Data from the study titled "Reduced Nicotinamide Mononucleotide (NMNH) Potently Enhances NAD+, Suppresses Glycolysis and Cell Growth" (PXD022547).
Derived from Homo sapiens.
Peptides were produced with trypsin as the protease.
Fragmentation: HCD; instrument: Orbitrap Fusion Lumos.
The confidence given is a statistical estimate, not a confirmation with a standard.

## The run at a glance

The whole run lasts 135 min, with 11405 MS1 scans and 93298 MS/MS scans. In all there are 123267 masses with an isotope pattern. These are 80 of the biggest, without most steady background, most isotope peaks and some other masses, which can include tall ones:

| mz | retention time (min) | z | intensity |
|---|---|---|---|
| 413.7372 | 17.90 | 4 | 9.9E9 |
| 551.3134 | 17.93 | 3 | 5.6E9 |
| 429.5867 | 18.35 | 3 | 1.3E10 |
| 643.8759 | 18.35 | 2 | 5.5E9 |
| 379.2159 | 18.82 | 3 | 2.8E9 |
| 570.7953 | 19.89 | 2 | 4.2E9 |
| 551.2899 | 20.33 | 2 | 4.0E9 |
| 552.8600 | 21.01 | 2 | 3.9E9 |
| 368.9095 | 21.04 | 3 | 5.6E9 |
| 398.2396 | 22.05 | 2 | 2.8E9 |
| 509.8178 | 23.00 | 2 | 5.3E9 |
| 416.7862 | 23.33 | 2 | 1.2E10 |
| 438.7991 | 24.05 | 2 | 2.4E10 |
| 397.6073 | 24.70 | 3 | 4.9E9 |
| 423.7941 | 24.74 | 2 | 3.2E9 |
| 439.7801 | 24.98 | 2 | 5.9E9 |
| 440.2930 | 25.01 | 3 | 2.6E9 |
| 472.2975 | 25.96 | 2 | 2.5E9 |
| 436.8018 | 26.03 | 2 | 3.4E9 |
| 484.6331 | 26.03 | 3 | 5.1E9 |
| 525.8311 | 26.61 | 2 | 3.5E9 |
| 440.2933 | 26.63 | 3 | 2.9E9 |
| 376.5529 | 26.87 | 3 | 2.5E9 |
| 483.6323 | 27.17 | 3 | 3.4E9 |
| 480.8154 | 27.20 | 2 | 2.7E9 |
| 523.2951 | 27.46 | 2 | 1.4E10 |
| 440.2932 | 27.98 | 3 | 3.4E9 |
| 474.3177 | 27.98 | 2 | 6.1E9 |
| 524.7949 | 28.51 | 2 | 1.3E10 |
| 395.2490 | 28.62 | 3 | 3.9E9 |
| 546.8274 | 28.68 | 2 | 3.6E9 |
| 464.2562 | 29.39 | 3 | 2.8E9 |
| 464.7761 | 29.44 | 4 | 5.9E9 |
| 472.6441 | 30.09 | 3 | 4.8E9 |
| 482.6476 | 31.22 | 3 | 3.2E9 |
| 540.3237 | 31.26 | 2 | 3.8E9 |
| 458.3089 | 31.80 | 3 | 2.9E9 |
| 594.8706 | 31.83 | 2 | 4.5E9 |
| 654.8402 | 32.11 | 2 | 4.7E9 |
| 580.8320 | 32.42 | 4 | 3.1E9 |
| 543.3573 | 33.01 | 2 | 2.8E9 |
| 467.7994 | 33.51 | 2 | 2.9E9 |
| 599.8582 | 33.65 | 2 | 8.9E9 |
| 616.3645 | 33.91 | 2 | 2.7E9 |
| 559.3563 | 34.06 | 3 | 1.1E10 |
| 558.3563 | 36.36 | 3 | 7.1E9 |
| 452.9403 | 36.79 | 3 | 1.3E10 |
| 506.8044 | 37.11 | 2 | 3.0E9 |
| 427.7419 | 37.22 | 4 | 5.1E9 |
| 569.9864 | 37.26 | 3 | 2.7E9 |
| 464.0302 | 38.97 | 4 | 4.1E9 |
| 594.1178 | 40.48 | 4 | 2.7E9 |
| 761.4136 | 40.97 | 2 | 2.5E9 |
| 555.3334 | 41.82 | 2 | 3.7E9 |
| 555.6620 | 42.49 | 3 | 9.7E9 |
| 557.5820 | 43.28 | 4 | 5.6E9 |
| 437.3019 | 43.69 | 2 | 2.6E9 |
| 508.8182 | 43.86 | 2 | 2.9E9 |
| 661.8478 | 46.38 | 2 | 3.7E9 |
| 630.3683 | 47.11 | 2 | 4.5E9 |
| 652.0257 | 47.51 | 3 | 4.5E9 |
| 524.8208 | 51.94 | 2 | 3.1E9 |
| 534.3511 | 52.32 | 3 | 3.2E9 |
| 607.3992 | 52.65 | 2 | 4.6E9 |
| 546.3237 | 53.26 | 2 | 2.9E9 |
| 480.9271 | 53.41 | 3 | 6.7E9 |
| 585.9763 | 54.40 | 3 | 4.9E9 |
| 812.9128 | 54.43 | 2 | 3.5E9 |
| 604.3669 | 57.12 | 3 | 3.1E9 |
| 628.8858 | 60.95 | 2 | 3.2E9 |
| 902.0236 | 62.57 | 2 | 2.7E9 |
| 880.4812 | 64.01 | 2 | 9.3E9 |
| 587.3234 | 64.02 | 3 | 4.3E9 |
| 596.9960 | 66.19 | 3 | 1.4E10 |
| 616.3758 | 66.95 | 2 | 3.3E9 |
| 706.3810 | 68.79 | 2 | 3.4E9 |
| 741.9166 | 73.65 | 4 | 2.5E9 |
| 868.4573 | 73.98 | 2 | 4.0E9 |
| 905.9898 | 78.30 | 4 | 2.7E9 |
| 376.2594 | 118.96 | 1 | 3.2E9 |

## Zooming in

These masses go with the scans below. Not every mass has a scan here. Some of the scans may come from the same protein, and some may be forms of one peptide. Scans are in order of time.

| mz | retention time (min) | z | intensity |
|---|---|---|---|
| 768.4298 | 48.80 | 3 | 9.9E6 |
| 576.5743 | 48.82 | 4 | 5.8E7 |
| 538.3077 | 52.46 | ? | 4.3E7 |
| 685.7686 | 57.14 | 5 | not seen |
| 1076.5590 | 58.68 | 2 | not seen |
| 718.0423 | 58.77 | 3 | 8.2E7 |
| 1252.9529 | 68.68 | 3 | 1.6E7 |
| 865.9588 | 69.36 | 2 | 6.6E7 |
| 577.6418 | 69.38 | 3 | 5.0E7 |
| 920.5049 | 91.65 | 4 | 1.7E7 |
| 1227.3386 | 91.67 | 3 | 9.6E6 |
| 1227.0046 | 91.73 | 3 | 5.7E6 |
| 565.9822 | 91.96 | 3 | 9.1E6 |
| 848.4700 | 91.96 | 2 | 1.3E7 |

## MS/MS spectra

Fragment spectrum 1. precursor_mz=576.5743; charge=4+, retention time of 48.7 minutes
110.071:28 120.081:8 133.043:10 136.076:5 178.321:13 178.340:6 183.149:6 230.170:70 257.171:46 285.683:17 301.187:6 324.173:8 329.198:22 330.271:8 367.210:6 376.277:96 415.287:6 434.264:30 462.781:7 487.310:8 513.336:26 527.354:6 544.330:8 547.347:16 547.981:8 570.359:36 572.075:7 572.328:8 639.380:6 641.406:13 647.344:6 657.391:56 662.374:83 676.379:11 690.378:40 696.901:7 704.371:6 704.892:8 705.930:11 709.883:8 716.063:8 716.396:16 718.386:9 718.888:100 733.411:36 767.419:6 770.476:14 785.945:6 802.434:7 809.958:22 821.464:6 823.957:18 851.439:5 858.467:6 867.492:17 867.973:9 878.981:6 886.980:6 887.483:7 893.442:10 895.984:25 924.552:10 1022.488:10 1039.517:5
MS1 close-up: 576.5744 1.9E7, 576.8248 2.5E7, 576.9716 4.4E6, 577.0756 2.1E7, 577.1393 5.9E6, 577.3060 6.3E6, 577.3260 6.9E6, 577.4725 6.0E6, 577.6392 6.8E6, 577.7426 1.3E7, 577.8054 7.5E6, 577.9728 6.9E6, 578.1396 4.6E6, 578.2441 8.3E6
Proposed peptides:
* (tmt)-GFLDAC(cam)EK(tmt)GPLSGHK(tmt)	secure, 99%
From: Elongation factor G, mitochondrial (GFM1, Q96RP9)
Fragment ions: 110.071 (imm H), 120.081 (imm F), 133.043 (imm C(cam)), 230.170 (tag ion), 257.171 (y2^2+), 285.683 (y3^2+), 329.198 (y4^2+), 376.277 (y1), 415.287 (int. K(tmt)G), 434.264 (b2), 462.781 (y7^2+), 487.310 (int. EK(tmt)), 513.336 (y2), 544.330 (int. EK(tmt)G), 547.347 (b3), 547.981 (y11^3+), 570.359 (y3), 572.075 (precursor-H2O^4+), 572.328 (precursor-H2O^4+ M+1), 639.380 (y4-H2O), 641.406 (y8^2+), 647.344 (int. C(cam)EK(tmt)), 657.391 (y4), 662.374 (b4), 690.378 (b8^2+), 705.930 (y9^2+), 709.883 (b9-H2O^2+), 718.888 (b9^2+), 733.411 (b5), 767.419 (b10^2+), 770.476 (y5), 785.945 (y10^2+), 821.464 (y11^2+), 823.957 (b11^2+), 858.467 (b12-H2O^2+), 878.981 (y12^2+), 886.980 (b13-H2O^2+), 887.483 (b13-H2O^2+ M+1), 893.442 (b6), 895.984 (b13^2+), 924.552 (y7), 1022.488 (b7)

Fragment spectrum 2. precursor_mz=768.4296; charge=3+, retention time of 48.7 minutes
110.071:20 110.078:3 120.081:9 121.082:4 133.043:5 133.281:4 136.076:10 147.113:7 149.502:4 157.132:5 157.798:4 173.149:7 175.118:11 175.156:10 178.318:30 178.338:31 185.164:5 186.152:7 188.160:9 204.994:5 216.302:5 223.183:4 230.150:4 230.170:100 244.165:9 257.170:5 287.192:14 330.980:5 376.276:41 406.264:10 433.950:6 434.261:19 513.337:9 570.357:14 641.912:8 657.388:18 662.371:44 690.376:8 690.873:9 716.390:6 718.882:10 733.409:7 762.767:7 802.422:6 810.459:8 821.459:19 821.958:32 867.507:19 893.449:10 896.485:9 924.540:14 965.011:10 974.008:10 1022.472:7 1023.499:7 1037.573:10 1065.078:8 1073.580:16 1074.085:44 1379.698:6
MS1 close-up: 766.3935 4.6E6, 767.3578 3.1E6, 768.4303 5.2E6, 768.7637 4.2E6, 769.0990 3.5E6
Same neutral mass as scan 1, in a different charge state and at about the same time. The peaks in common include scan 1's b9^2+, y1, y2, y2^2+, y3, y4, y7 and y11^2+.
Proposed peptides:
* (tmt)-GFLDAC(cam)EK(tmt)GPLSGHK(tmt)	secure, 99%
From: Elongation factor G, mitochondrial (GFM1, Q96RP9)
Fragment ions: 110.071 (imm H), 120.081 (imm F), 133.043 (imm C(cam)), 230.170 (tag ion), 257.170 (y2^2+), 287.192 (b1), 376.276 (y1), 406.264 (a2), 434.261 (b2), 513.337 (y2), 570.357 (y3), 657.388 (y4), 662.371 (b4), 690.376 (b8^2+), 690.873 (b8^2+ M+1), 718.882 (b9^2+), 733.409 (b5), 762.767 (precursor-NH3^3+), 821.459 (y11^2+), 821.958 (y11^2+ M+1), 893.449 (b6), 924.540 (y7), 1022.472 (b7)

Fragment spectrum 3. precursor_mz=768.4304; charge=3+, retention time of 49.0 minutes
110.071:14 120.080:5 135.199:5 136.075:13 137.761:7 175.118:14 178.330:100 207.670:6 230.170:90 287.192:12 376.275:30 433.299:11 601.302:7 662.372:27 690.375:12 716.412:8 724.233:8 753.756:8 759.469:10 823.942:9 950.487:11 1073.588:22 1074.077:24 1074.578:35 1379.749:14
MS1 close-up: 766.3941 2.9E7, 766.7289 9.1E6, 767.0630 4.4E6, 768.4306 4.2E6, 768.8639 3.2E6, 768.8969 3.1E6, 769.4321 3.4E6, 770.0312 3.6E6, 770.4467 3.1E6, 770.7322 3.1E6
The same neutral mass as scan 1, at another charge and at about the same time. Shared peaks include that scan's b4, b8^2+ and y1.
Proposed peptides:
* (tmt)-GFLDAC(cam)EK(tmt)GPLSGHK(tmt)	probable, 90%
From: Elongation factor G, mitochondrial (GFM1, Q96RP9)
Fragment ions: 110.071 (imm H), 120.080 (imm F), 230.170 (tag ion), 287.192 (b1), 376.275 (y1), 662.372 (b4), 690.375 (b8^2+), 1379.749 (b8)

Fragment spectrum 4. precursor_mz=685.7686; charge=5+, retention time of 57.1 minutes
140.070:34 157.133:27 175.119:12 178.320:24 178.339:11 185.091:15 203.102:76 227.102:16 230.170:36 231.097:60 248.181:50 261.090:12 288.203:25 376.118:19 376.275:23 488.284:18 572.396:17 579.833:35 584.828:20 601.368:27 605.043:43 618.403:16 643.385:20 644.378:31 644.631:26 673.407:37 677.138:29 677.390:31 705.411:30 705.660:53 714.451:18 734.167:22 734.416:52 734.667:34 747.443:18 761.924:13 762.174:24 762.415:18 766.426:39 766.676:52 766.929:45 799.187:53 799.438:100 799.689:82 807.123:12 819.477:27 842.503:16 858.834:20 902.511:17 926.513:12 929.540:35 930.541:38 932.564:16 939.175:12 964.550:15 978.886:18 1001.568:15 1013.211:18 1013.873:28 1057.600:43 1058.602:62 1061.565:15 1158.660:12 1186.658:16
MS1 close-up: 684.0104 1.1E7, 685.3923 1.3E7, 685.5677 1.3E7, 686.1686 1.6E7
Proposed peptides: no peptide assigned

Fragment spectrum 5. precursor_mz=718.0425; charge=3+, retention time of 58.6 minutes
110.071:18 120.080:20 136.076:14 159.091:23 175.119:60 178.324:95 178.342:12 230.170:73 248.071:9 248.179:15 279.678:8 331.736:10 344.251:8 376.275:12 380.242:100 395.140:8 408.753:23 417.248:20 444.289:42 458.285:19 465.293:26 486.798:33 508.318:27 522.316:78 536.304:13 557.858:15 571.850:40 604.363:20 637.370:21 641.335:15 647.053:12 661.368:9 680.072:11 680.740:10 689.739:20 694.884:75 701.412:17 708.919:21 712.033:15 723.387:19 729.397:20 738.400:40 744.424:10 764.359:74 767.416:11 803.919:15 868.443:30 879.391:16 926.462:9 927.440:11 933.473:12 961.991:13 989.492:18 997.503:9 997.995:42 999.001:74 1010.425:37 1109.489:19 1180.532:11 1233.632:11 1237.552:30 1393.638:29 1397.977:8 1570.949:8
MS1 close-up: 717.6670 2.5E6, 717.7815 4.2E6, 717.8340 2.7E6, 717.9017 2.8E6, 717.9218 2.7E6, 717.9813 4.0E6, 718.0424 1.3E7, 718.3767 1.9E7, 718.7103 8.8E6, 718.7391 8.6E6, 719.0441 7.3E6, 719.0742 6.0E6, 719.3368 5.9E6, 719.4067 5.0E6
Proposed peptides:
* (tmt)-GK(tmt)DGVGAVMDSMELER	secure, 99%
From: Elongation factor G, mitochondrial (GFM1, Q96RP9)
Fragment ions: 175.119 (y1), 230.170 (tag ion), 380.242 (b3^2+), 408.753 (b4^2+), 417.248 (y3), 458.285 (b5^2+), 486.798 (b6^2+), 522.316 (b7^2+), 571.850 (b8^2+), 637.370 (b9^2+), 694.884 (b10^2+), 712.033 (precursor-H2O^3+), 729.397 (b11-H2O^2+), 738.400 (b11^2+), 764.359 (y6), 803.919 (b12^2+), 868.443 (b13^2+), 879.391 (y7), 933.473 (y15^2+), 1010.425 (y8), 1109.489 (y9), 1180.532 (y10), 1237.552 (y11), 1393.638 (y13)

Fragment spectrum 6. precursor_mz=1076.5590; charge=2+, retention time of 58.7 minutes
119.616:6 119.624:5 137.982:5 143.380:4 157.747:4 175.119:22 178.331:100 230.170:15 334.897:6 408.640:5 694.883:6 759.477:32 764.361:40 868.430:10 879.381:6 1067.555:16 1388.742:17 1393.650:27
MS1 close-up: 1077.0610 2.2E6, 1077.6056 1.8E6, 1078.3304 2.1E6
Same neutral mass as scan 5, in a different charge state and at about the same time. Recurring here: scan 5's b10^2+, b13^2+, y1, y6, y7 and y13.
Proposed peptides:
* (tmt)-GK(tmt)DGVGAVMDSMELER	probable, 90%
From: Elongation factor G, mitochondrial (GFM1, Q96RP9)
Fragment ions: 175.119 (y1), 230.170 (tag ion), 694.883 (b10^2+), 759.477 (b3), 764.361 (y6), 868.430 (b13^2+), 879.381 (y7), 1067.555 (precursor-H2O^2+), 1388.742 (b10), 1393.650 (y13)

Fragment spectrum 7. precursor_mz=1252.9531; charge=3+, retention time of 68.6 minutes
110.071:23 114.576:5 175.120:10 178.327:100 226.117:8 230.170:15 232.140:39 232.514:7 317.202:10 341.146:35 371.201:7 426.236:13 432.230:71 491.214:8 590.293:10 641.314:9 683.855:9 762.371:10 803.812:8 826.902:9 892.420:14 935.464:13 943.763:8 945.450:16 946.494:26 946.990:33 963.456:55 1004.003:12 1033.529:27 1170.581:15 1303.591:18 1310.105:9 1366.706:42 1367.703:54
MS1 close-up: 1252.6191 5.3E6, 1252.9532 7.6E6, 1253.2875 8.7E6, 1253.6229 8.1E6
Proposed peptides:
* (tmt)-SN(deam)GTNTSAPQDIYAVNGIAFHPVHGTLATVGSDGR selected as M+2	probable, 90%
From: mRNA export factor RAE1 (RAE1, P78406)
Fragment ions: 110.071 (imm H), 175.120 (y1), 226.117 (int. PQ), 230.170 (tag ion), 232.140 (y2), 317.202 (b1), 341.146 (int. PQD), 432.230 (b2), 491.214 (y5), 590.293 (b4), 683.855 (y14^2+), 762.371 (y8), 892.420 (b7), 935.464 (a8), 945.450 (b8-H2O), 946.494 (y19^2+), 946.990 (y19^2+ M+1), 963.456 (b8), 1033.529 (y11), 1170.581 (y12), 1303.591 (b11), 1366.706 (y14), 1367.703 (y14 M+1)

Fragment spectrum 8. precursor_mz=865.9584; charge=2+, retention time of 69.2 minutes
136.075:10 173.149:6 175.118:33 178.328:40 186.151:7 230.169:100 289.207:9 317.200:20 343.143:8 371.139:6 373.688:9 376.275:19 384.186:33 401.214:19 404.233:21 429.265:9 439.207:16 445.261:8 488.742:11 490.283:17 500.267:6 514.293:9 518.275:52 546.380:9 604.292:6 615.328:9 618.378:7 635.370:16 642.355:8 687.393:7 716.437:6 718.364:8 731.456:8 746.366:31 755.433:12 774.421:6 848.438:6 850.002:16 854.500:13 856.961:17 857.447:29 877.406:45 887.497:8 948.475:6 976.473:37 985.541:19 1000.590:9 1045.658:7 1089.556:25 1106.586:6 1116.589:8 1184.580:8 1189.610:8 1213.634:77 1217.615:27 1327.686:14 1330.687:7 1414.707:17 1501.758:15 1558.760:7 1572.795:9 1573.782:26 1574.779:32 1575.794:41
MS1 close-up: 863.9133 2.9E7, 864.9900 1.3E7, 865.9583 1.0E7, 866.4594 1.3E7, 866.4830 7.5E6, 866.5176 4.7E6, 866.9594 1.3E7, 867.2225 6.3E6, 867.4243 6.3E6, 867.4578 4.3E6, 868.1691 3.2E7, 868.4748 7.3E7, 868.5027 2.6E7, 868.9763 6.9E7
Proposed peptides:
* (tmt)-SSNPMMVLQLPER	secure, 99%
From: mRNA export factor RAE1 (RAE1, P78406)
Fragment ions: 175.118 (y1), 230.169 (tag ion), 289.207 (a1), 317.200 (b1), 343.143 (int. NPM), 384.186 (y3-NH3), 401.214 (y3), 404.233 (b2), 490.283 (a3), 500.267 (b3-H2O), 514.293 (y4), 518.275 (b3), 615.328 (b4), 642.355 (y5), 746.366 (b5), 755.433 (y6), 854.500 (y7), 856.961 (precursor-H2O^2+), 857.447 (precursor-NH3^2+), 877.406 (b6), 948.475 (a7), 976.473 (b7), 985.541 (y8), 1089.556 (b8), 1116.589 (y9), 1213.634 (y10), 1217.615 (b9), 1327.686 (y11), 1330.687 (b10), 1414.707 (y12)

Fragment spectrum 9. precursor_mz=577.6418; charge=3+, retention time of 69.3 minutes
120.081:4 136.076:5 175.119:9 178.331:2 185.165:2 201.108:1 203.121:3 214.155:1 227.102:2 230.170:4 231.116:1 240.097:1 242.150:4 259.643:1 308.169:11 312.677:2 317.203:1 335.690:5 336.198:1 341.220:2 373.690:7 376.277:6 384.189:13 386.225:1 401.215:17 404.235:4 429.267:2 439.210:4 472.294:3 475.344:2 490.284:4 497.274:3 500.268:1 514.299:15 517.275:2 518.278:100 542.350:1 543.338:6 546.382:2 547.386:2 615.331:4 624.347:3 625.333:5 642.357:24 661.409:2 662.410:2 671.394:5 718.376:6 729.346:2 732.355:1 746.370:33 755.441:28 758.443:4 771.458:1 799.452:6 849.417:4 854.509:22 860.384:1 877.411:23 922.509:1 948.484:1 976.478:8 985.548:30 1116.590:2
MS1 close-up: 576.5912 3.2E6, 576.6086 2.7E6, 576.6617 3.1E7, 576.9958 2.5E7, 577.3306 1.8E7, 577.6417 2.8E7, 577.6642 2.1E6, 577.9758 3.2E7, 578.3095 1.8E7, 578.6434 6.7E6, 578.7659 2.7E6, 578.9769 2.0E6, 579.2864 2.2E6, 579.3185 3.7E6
Same neutral mass as scan 8, in a different charge state and at about the same time. The peaks in common include scan 8's y1, y3, y4, y5, y6, y7, y8 and y9.
Proposed peptides:
* (tmt)-SSNPMMVLQLPER	secure, 99%
From: mRNA export factor RAE1 (RAE1, P78406)
Fragment ions: 175.119 (y1), 201.108 (y3^2+), 203.121 (int. MV-CO), 214.155 (int. LQ-CO), 227.102 (int. PE), 230.170 (tag ion), 231.116 (int. MV), 242.150 (int. LQ), 312.677 (y5-H2O^2+), 317.203 (b1), 341.220 (int. VLQ), 384.189 (y3-NH3), 386.225 (b2-H2O), 401.215 (y3), 404.235 (b2), 490.284 (a3), 497.274 (y4-NH3), 500.268 (b3-H2O), 514.299 (y4), 518.278 (b3), 615.331 (b4), 624.347 (y5-H2O), 625.333 (y5-NH3), 642.357 (y5), 718.376 (a5), 729.346 (b5-NH3), 746.370 (b5), 755.441 (y6), 849.417 (a6), 854.509 (y7), 860.384 (b6-NH3), 877.411 (b6), 948.484 (a7), 976.478 (b7), 985.548 (y8), 1116.590 (y9)

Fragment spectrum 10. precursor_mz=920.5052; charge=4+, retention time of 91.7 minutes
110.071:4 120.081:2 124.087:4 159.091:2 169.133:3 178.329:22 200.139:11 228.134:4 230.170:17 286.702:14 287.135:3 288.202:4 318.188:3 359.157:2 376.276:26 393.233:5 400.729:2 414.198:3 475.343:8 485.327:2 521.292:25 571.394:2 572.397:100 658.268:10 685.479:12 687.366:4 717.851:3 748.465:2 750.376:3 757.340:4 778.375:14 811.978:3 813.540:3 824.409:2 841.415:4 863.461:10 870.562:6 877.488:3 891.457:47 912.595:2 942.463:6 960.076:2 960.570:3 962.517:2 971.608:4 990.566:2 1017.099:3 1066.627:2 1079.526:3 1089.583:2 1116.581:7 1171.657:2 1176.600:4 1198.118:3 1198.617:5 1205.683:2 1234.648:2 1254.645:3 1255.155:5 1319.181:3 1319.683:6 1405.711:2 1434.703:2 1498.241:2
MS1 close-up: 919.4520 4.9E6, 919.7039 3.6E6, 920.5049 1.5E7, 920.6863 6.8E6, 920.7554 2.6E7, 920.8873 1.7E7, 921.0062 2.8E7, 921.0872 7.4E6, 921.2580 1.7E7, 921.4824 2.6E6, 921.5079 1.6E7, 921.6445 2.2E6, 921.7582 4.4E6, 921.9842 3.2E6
Proposed peptides:
* (tmt)-YQPC(cam)LPSTQEDVINK(tmt)YLEATGQLPVK(tmt)	secure, 99%
From: Elongation factor G, mitochondrial (GFM1, Q96RP9)
Fragment ions: 200.139 (int. IN-CO), 228.134 (int. IN), 230.170 (tag ion), 286.702 (y3^2+), 287.135 (int. TGQ), 359.157 (int. TQE), 376.276 (y1), 393.233 (b1), 414.198 (int. PSTQ), 475.343 (y2), 521.292 (b2), 572.397 (y3), 658.268 (int. PSTQED), 685.479 (y4), 750.376 (a4), 778.375 (b4), 813.540 (y5), 863.461 (a5), 870.562 (y6), 891.457 (b5), 960.076 (y13^2+), 960.570 (y13^2+ M+1), 971.608 (y7), 1116.581 (b15^2+), 1176.600 (b8), 1198.118 (b16^2+), 1198.617 (b16^2+ M+1), 1319.181 (b18^2+), 1319.683 (b18^2+ M+1)

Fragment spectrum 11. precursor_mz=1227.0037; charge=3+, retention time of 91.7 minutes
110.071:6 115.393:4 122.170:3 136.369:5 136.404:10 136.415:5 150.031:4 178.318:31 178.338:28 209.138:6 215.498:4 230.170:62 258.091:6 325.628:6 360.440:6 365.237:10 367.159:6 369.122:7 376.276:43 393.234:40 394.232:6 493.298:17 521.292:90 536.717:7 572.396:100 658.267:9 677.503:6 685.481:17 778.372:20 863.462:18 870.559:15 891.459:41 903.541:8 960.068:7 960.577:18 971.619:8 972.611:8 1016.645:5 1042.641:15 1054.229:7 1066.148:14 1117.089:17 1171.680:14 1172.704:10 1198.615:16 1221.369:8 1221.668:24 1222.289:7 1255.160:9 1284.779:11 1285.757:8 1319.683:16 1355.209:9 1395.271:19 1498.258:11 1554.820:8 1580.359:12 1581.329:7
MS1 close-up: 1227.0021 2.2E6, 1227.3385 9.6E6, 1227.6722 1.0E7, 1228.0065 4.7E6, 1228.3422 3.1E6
The same neutral mass as scan 10, at another charge and at about the same time. The peaks in common include that scan's b2, b4, b5, y1, y3, y4, y6 and y13^2+.
Proposed peptides:
* (tmt)-YQPC(cam)LPSTQEDVINK(tmt)YLEATGQLPVK(tmt)	secure, 99%
From: Elongation factor G, mitochondrial (GFM1, Q96RP9)
Fragment ions: 230.170 (tag ion), 258.091 (int. PC(cam)), 365.237 (a1), 376.276 (y1), 393.234 (b1), 493.298 (a2), 521.292 (b2), 572.396 (y3), 658.267 (int. PSTQED), 685.481 (y4), 778.372 (b4), 863.462 (a5), 870.559 (y6), 891.459 (b5), 960.068 (y13^2+), 1042.641 (y8), 1066.148 (y15^2+), 1171.680 (y9), 1284.779 (y10)

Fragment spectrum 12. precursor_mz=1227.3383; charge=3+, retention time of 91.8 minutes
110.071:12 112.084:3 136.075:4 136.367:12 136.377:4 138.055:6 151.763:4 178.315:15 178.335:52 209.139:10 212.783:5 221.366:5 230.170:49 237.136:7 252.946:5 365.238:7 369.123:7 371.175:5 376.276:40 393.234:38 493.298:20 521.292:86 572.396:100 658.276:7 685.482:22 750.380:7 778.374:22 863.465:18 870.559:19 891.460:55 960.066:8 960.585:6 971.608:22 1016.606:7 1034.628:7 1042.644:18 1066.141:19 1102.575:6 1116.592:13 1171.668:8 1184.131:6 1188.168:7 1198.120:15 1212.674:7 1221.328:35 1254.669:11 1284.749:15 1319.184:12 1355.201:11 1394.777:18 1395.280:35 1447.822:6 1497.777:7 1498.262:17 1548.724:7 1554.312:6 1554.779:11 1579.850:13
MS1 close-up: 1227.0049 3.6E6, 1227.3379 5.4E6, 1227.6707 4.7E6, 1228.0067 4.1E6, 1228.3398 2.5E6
Proposed peptides:
* (tmt)-YQPC(cam)LPSTQEDVINK(tmt)YLEATGQLPVK(tmt) selected as M+1	secure, 99%
From: Elongation factor G, mitochondrial (GFM1, Q96RP9)
Fragment ions: 136.075 (imm Y), 230.170 (tag ion), 365.238 (a1), 371.175 (int. PC(cam)L), 376.276 (y1), 393.234 (b1), 493.298 (a2), 521.292 (b2), 572.396 (y3), 685.482 (y4), 750.380 (a4), 778.374 (b4), 863.465 (a5), 870.559 (y6), 891.460 (b5), 960.066 (y13^2+), 971.608 (y7), 1016.606 (y14^2+), 1042.644 (y8), 1066.141 (y15^2+), 1116.592 (b15^2+), 1188.168 (y17^2+), 1198.120 (b16^2+), 1221.328 (precursor-NH3^3+), 1254.669 (b17^2+), 1319.184 (b18^2+), 1394.777 (y21^2+), 1395.280 (y21^2+ M+1), 1447.822 (y11), 1497.777 (b22^2+), 1548.724 (b11), 1554.312 (b23^2+), 1579.850 (y24^2+)

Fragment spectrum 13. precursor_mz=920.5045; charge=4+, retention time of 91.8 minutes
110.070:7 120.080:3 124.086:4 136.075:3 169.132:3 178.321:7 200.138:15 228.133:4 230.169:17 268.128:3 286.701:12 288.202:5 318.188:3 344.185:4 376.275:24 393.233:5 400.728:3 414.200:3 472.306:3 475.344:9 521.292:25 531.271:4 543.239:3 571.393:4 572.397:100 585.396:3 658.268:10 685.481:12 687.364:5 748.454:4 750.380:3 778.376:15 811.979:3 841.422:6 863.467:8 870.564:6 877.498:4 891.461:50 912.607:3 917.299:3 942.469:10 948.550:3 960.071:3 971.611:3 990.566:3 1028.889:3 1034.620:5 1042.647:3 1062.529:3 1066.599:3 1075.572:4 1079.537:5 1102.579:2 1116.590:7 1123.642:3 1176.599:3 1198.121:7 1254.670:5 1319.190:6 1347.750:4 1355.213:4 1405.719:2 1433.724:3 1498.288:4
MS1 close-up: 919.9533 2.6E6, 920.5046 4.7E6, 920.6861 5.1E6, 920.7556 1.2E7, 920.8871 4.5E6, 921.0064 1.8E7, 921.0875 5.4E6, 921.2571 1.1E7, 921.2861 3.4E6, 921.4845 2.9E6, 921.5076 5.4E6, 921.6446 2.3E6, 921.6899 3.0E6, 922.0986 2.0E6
The same neutral mass as scan 11, at another charge and at about the same time. Recurring here: that scan's b4, b5, y1, y3, y4, y6, y8 and y13^2+.
Proposed peptides:
* (tmt)-YQPC(cam)LPSTQEDVINK(tmt)YLEATGQLPVK(tmt)	secure, 99%
From: Elongation factor G, mitochondrial (GFM1, Q96RP9)
Fragment ions: 136.075 (imm Y), 200.138 (int. IN-CO), 228.133 (int. IN), 230.169 (tag ion), 286.701 (y3^2+), 376.275 (y1), 393.233 (b1), 414.200 (int. PSTQ), 472.306 (int. NK(tmt)), 475.344 (y2), 521.292 (b2), 543.239 (int. PSTQE), 572.397 (y3), 585.396 (int. INK(tmt)), 658.268 (int. PSTQED), 685.481 (y4), 748.454 (int. INK(tmt)Y), 750.380 (a4), 778.376 (b4), 863.467 (a5), 870.564 (y6), 891.461 (b5), 960.071 (y13^2+), 971.611 (y7), 1042.647 (y8), 1116.590 (b15^2+), 1176.599 (b8), 1198.121 (b16^2+), 1254.670 (b17^2+), 1319.190 (b18^2+)

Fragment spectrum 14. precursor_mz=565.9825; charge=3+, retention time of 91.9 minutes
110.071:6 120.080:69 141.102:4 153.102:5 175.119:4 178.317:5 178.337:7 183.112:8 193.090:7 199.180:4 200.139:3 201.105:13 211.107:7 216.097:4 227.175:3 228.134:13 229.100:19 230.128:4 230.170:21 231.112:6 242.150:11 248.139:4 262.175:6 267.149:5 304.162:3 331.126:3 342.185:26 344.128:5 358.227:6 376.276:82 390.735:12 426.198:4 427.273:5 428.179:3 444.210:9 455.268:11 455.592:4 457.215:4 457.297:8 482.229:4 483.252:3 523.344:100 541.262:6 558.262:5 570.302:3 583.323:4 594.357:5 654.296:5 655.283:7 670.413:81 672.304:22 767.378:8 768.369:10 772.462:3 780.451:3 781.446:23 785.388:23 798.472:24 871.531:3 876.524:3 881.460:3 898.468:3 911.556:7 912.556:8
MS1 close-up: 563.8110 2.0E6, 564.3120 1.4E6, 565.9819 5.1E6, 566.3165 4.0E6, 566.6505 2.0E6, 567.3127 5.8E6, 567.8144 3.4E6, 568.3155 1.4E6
Proposed peptides:
* LNTDPMLLQFFK(tmt)	secure, 99%
From: Ubiquitin carboxyl-terminal hydrolase 7 (USP7, Q93009)
Fragment ions: 120.080 (imm F), 199.180 (int. LL-CO), 200.139 (a2), 201.105 (int. PM-CO), 211.107 (b2-NH3), 216.097 (int. NT), 227.175 (int. LL), 228.134 (b2), 229.100 (int. PM), 230.170 (tag ion), 242.150 (int. LQ), 262.175 (y2^2+), 331.126 (int. NTD), 342.185 (int. PML), 344.128 (int. DPM), 376.276 (y1), 426.198 (b4-H2O), 428.179 (int. NTDP), 444.210 (b4), 455.268 (int. PMLL), 457.215 (int. DPML), 523.344 (y2), 541.262 (b5), 654.296 (b6-H2O), 655.283 (b6-NH3), 670.413 (y3), 672.304 (b6), 767.378 (b7-H2O), 781.446 (y4-NH3), 785.388 (b7), 798.472 (y4), 898.468 (b8), 911.556 (y5), 912.556 (y5 M+1)

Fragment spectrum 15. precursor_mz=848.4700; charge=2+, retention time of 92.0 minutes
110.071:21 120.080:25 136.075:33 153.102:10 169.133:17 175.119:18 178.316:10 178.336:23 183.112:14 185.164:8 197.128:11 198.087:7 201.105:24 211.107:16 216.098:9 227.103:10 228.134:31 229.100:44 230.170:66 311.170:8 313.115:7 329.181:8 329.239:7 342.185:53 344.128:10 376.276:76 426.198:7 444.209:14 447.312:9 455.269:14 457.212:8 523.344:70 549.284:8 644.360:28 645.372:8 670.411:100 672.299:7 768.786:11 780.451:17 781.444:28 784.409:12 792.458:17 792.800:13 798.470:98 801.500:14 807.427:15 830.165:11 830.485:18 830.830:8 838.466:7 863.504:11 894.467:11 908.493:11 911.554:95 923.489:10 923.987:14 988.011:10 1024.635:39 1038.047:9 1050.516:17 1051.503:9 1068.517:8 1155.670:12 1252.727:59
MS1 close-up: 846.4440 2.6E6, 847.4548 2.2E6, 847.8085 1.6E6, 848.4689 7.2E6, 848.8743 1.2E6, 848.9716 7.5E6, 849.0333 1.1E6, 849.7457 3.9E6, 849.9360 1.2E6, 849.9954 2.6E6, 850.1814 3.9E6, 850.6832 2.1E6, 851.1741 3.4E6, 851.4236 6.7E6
The same neutral mass as scan 14, at another charge and at about the same time. Shared peaks include scan 14's b2, b4, b6, y1, y2, y3, y4 and y5.
Proposed peptides:
* LNTDPMLLQFFK(tmt)	secure, 99%
From: Ubiquitin carboxyl-terminal hydrolase 7 (USP7, Q93009)
Fragment ions: 120.080 (imm F), 198.087 (int. NT-H2O), 201.105 (int. PM-CO), 211.107 (b2-NH3), 216.098 (int. NT), 228.134 (b2), 229.100 (int. PM), 230.170 (tag ion), 311.170 (b3-H2O), 329.181 (b3), 342.185 (int. PML), 344.128 (int. DPM), 376.276 (y1), 426.198 (b4-H2O), 444.209 (b4), 455.269 (int. PMLL), 457.212 (int. DPML), 523.344 (y2), 670.411 (y3), 672.299 (b6), 781.444 (y4-NH3), 798.470 (y4), 911.554 (y5), 1024.635 (y6), 1155.670 (y7), 1252.727 (y8)

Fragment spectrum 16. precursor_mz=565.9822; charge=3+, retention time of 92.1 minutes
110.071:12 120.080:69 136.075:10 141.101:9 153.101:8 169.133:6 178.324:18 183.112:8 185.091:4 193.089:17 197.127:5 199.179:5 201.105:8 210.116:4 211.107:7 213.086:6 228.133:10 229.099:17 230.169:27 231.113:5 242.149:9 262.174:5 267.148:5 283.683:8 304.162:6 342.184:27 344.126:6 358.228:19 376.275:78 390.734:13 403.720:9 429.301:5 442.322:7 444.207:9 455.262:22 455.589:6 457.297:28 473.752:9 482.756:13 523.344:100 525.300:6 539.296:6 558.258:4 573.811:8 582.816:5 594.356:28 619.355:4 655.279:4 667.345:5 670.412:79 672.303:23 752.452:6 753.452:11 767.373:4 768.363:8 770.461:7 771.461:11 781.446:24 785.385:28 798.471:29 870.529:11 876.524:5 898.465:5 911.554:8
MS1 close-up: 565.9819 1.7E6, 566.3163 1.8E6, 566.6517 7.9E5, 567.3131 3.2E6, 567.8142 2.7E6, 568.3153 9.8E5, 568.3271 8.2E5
The same neutral mass as scan 15, in a different charge state and at about the same time. Shared peaks include scan 15's b2, b4, b6, y1, y2, y3, y4 and y5.
Proposed peptides:
* LNTDPMLLQFFK(tmt)	secure, 99%
From: Ubiquitin carboxyl-terminal hydrolase 7 (USP7, Q93009)
Fragment ions: 120.080 (imm F), 185.091 (int. DP-CO), 201.105 (int. PM-CO), 211.107 (b2-NH3), 213.086 (int. DP), 228.133 (b2), 229.099 (int. PM), 230.169 (tag ion), 242.149 (int. LQ), 262.174 (y2^2+), 342.184 (int. PML), 344.126 (int. DPM), 376.275 (y1), 444.207 (b4), 523.344 (y2), 655.279 (b6-NH3), 670.412 (y3), 672.303 (b6), 767.373 (b7-H2O), 768.363 (b7-NH3), 781.446 (y4-NH3), 785.385 (b7), 798.471 (y4), 898.465 (b8), 911.554 (y5)

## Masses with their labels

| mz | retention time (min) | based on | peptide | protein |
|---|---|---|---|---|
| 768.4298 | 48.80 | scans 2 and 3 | (tmt)-GFLDAC(cam)EK(tmt)GPLSGHK(tmt) | GFM1 |
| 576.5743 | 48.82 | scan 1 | (tmt)-GFLDAC(cam)EK(tmt)GPLSGHK(tmt) | GFM1 |
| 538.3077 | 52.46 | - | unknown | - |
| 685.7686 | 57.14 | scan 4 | unknown | - |
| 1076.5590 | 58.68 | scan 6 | (tmt)-GK(tmt)DGVGAVMDSMELER | GFM1 |
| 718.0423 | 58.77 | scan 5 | (tmt)-GK(tmt)DGVGAVMDSMELER | GFM1 |
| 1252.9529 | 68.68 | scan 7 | (tmt)-SN(deam)GTNTSAPQDIYAVNGIAFHPVHGTLATVGSDGR selected as M+2 | RAE1 |
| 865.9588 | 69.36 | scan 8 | (tmt)-SSNPMMVLQLPER | RAE1 |
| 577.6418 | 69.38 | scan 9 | (tmt)-SSNPMMVLQLPER | RAE1 |
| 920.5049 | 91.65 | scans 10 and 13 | (tmt)-YQPC(cam)LPSTQEDVINK(tmt)YLEATGQLPVK(tmt) | GFM1 |
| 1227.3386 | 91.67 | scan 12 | (tmt)-YQPC(cam)LPSTQEDVINK(tmt)YLEATGQLPVK(tmt) selected as M+1 | GFM1 |
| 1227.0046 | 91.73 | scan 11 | (tmt)-YQPC(cam)LPSTQEDVINK(tmt)YLEATGQLPVK(tmt) | GFM1 |
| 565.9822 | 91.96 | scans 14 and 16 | LNTDPMLLQFFK(tmt) | USP7 |
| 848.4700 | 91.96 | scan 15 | LNTDPMLLQFFK(tmt) | USP7 |

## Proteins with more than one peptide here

- Scans 1, 2, 3, 5, 6, 10, 11, 12 and 13: 3 peptides of Elongation factor G, mitochondrial (GFM1, Q96RP9). These scans cover residues 81-96, 589-603 and 720-745 of its 751 residues.
- Scans 7, 8 and 9: 2 peptides of mRNA export factor RAE1 (RAE1, P78406). These scans cover residues 160-172 and 262-296 of its 368 residues.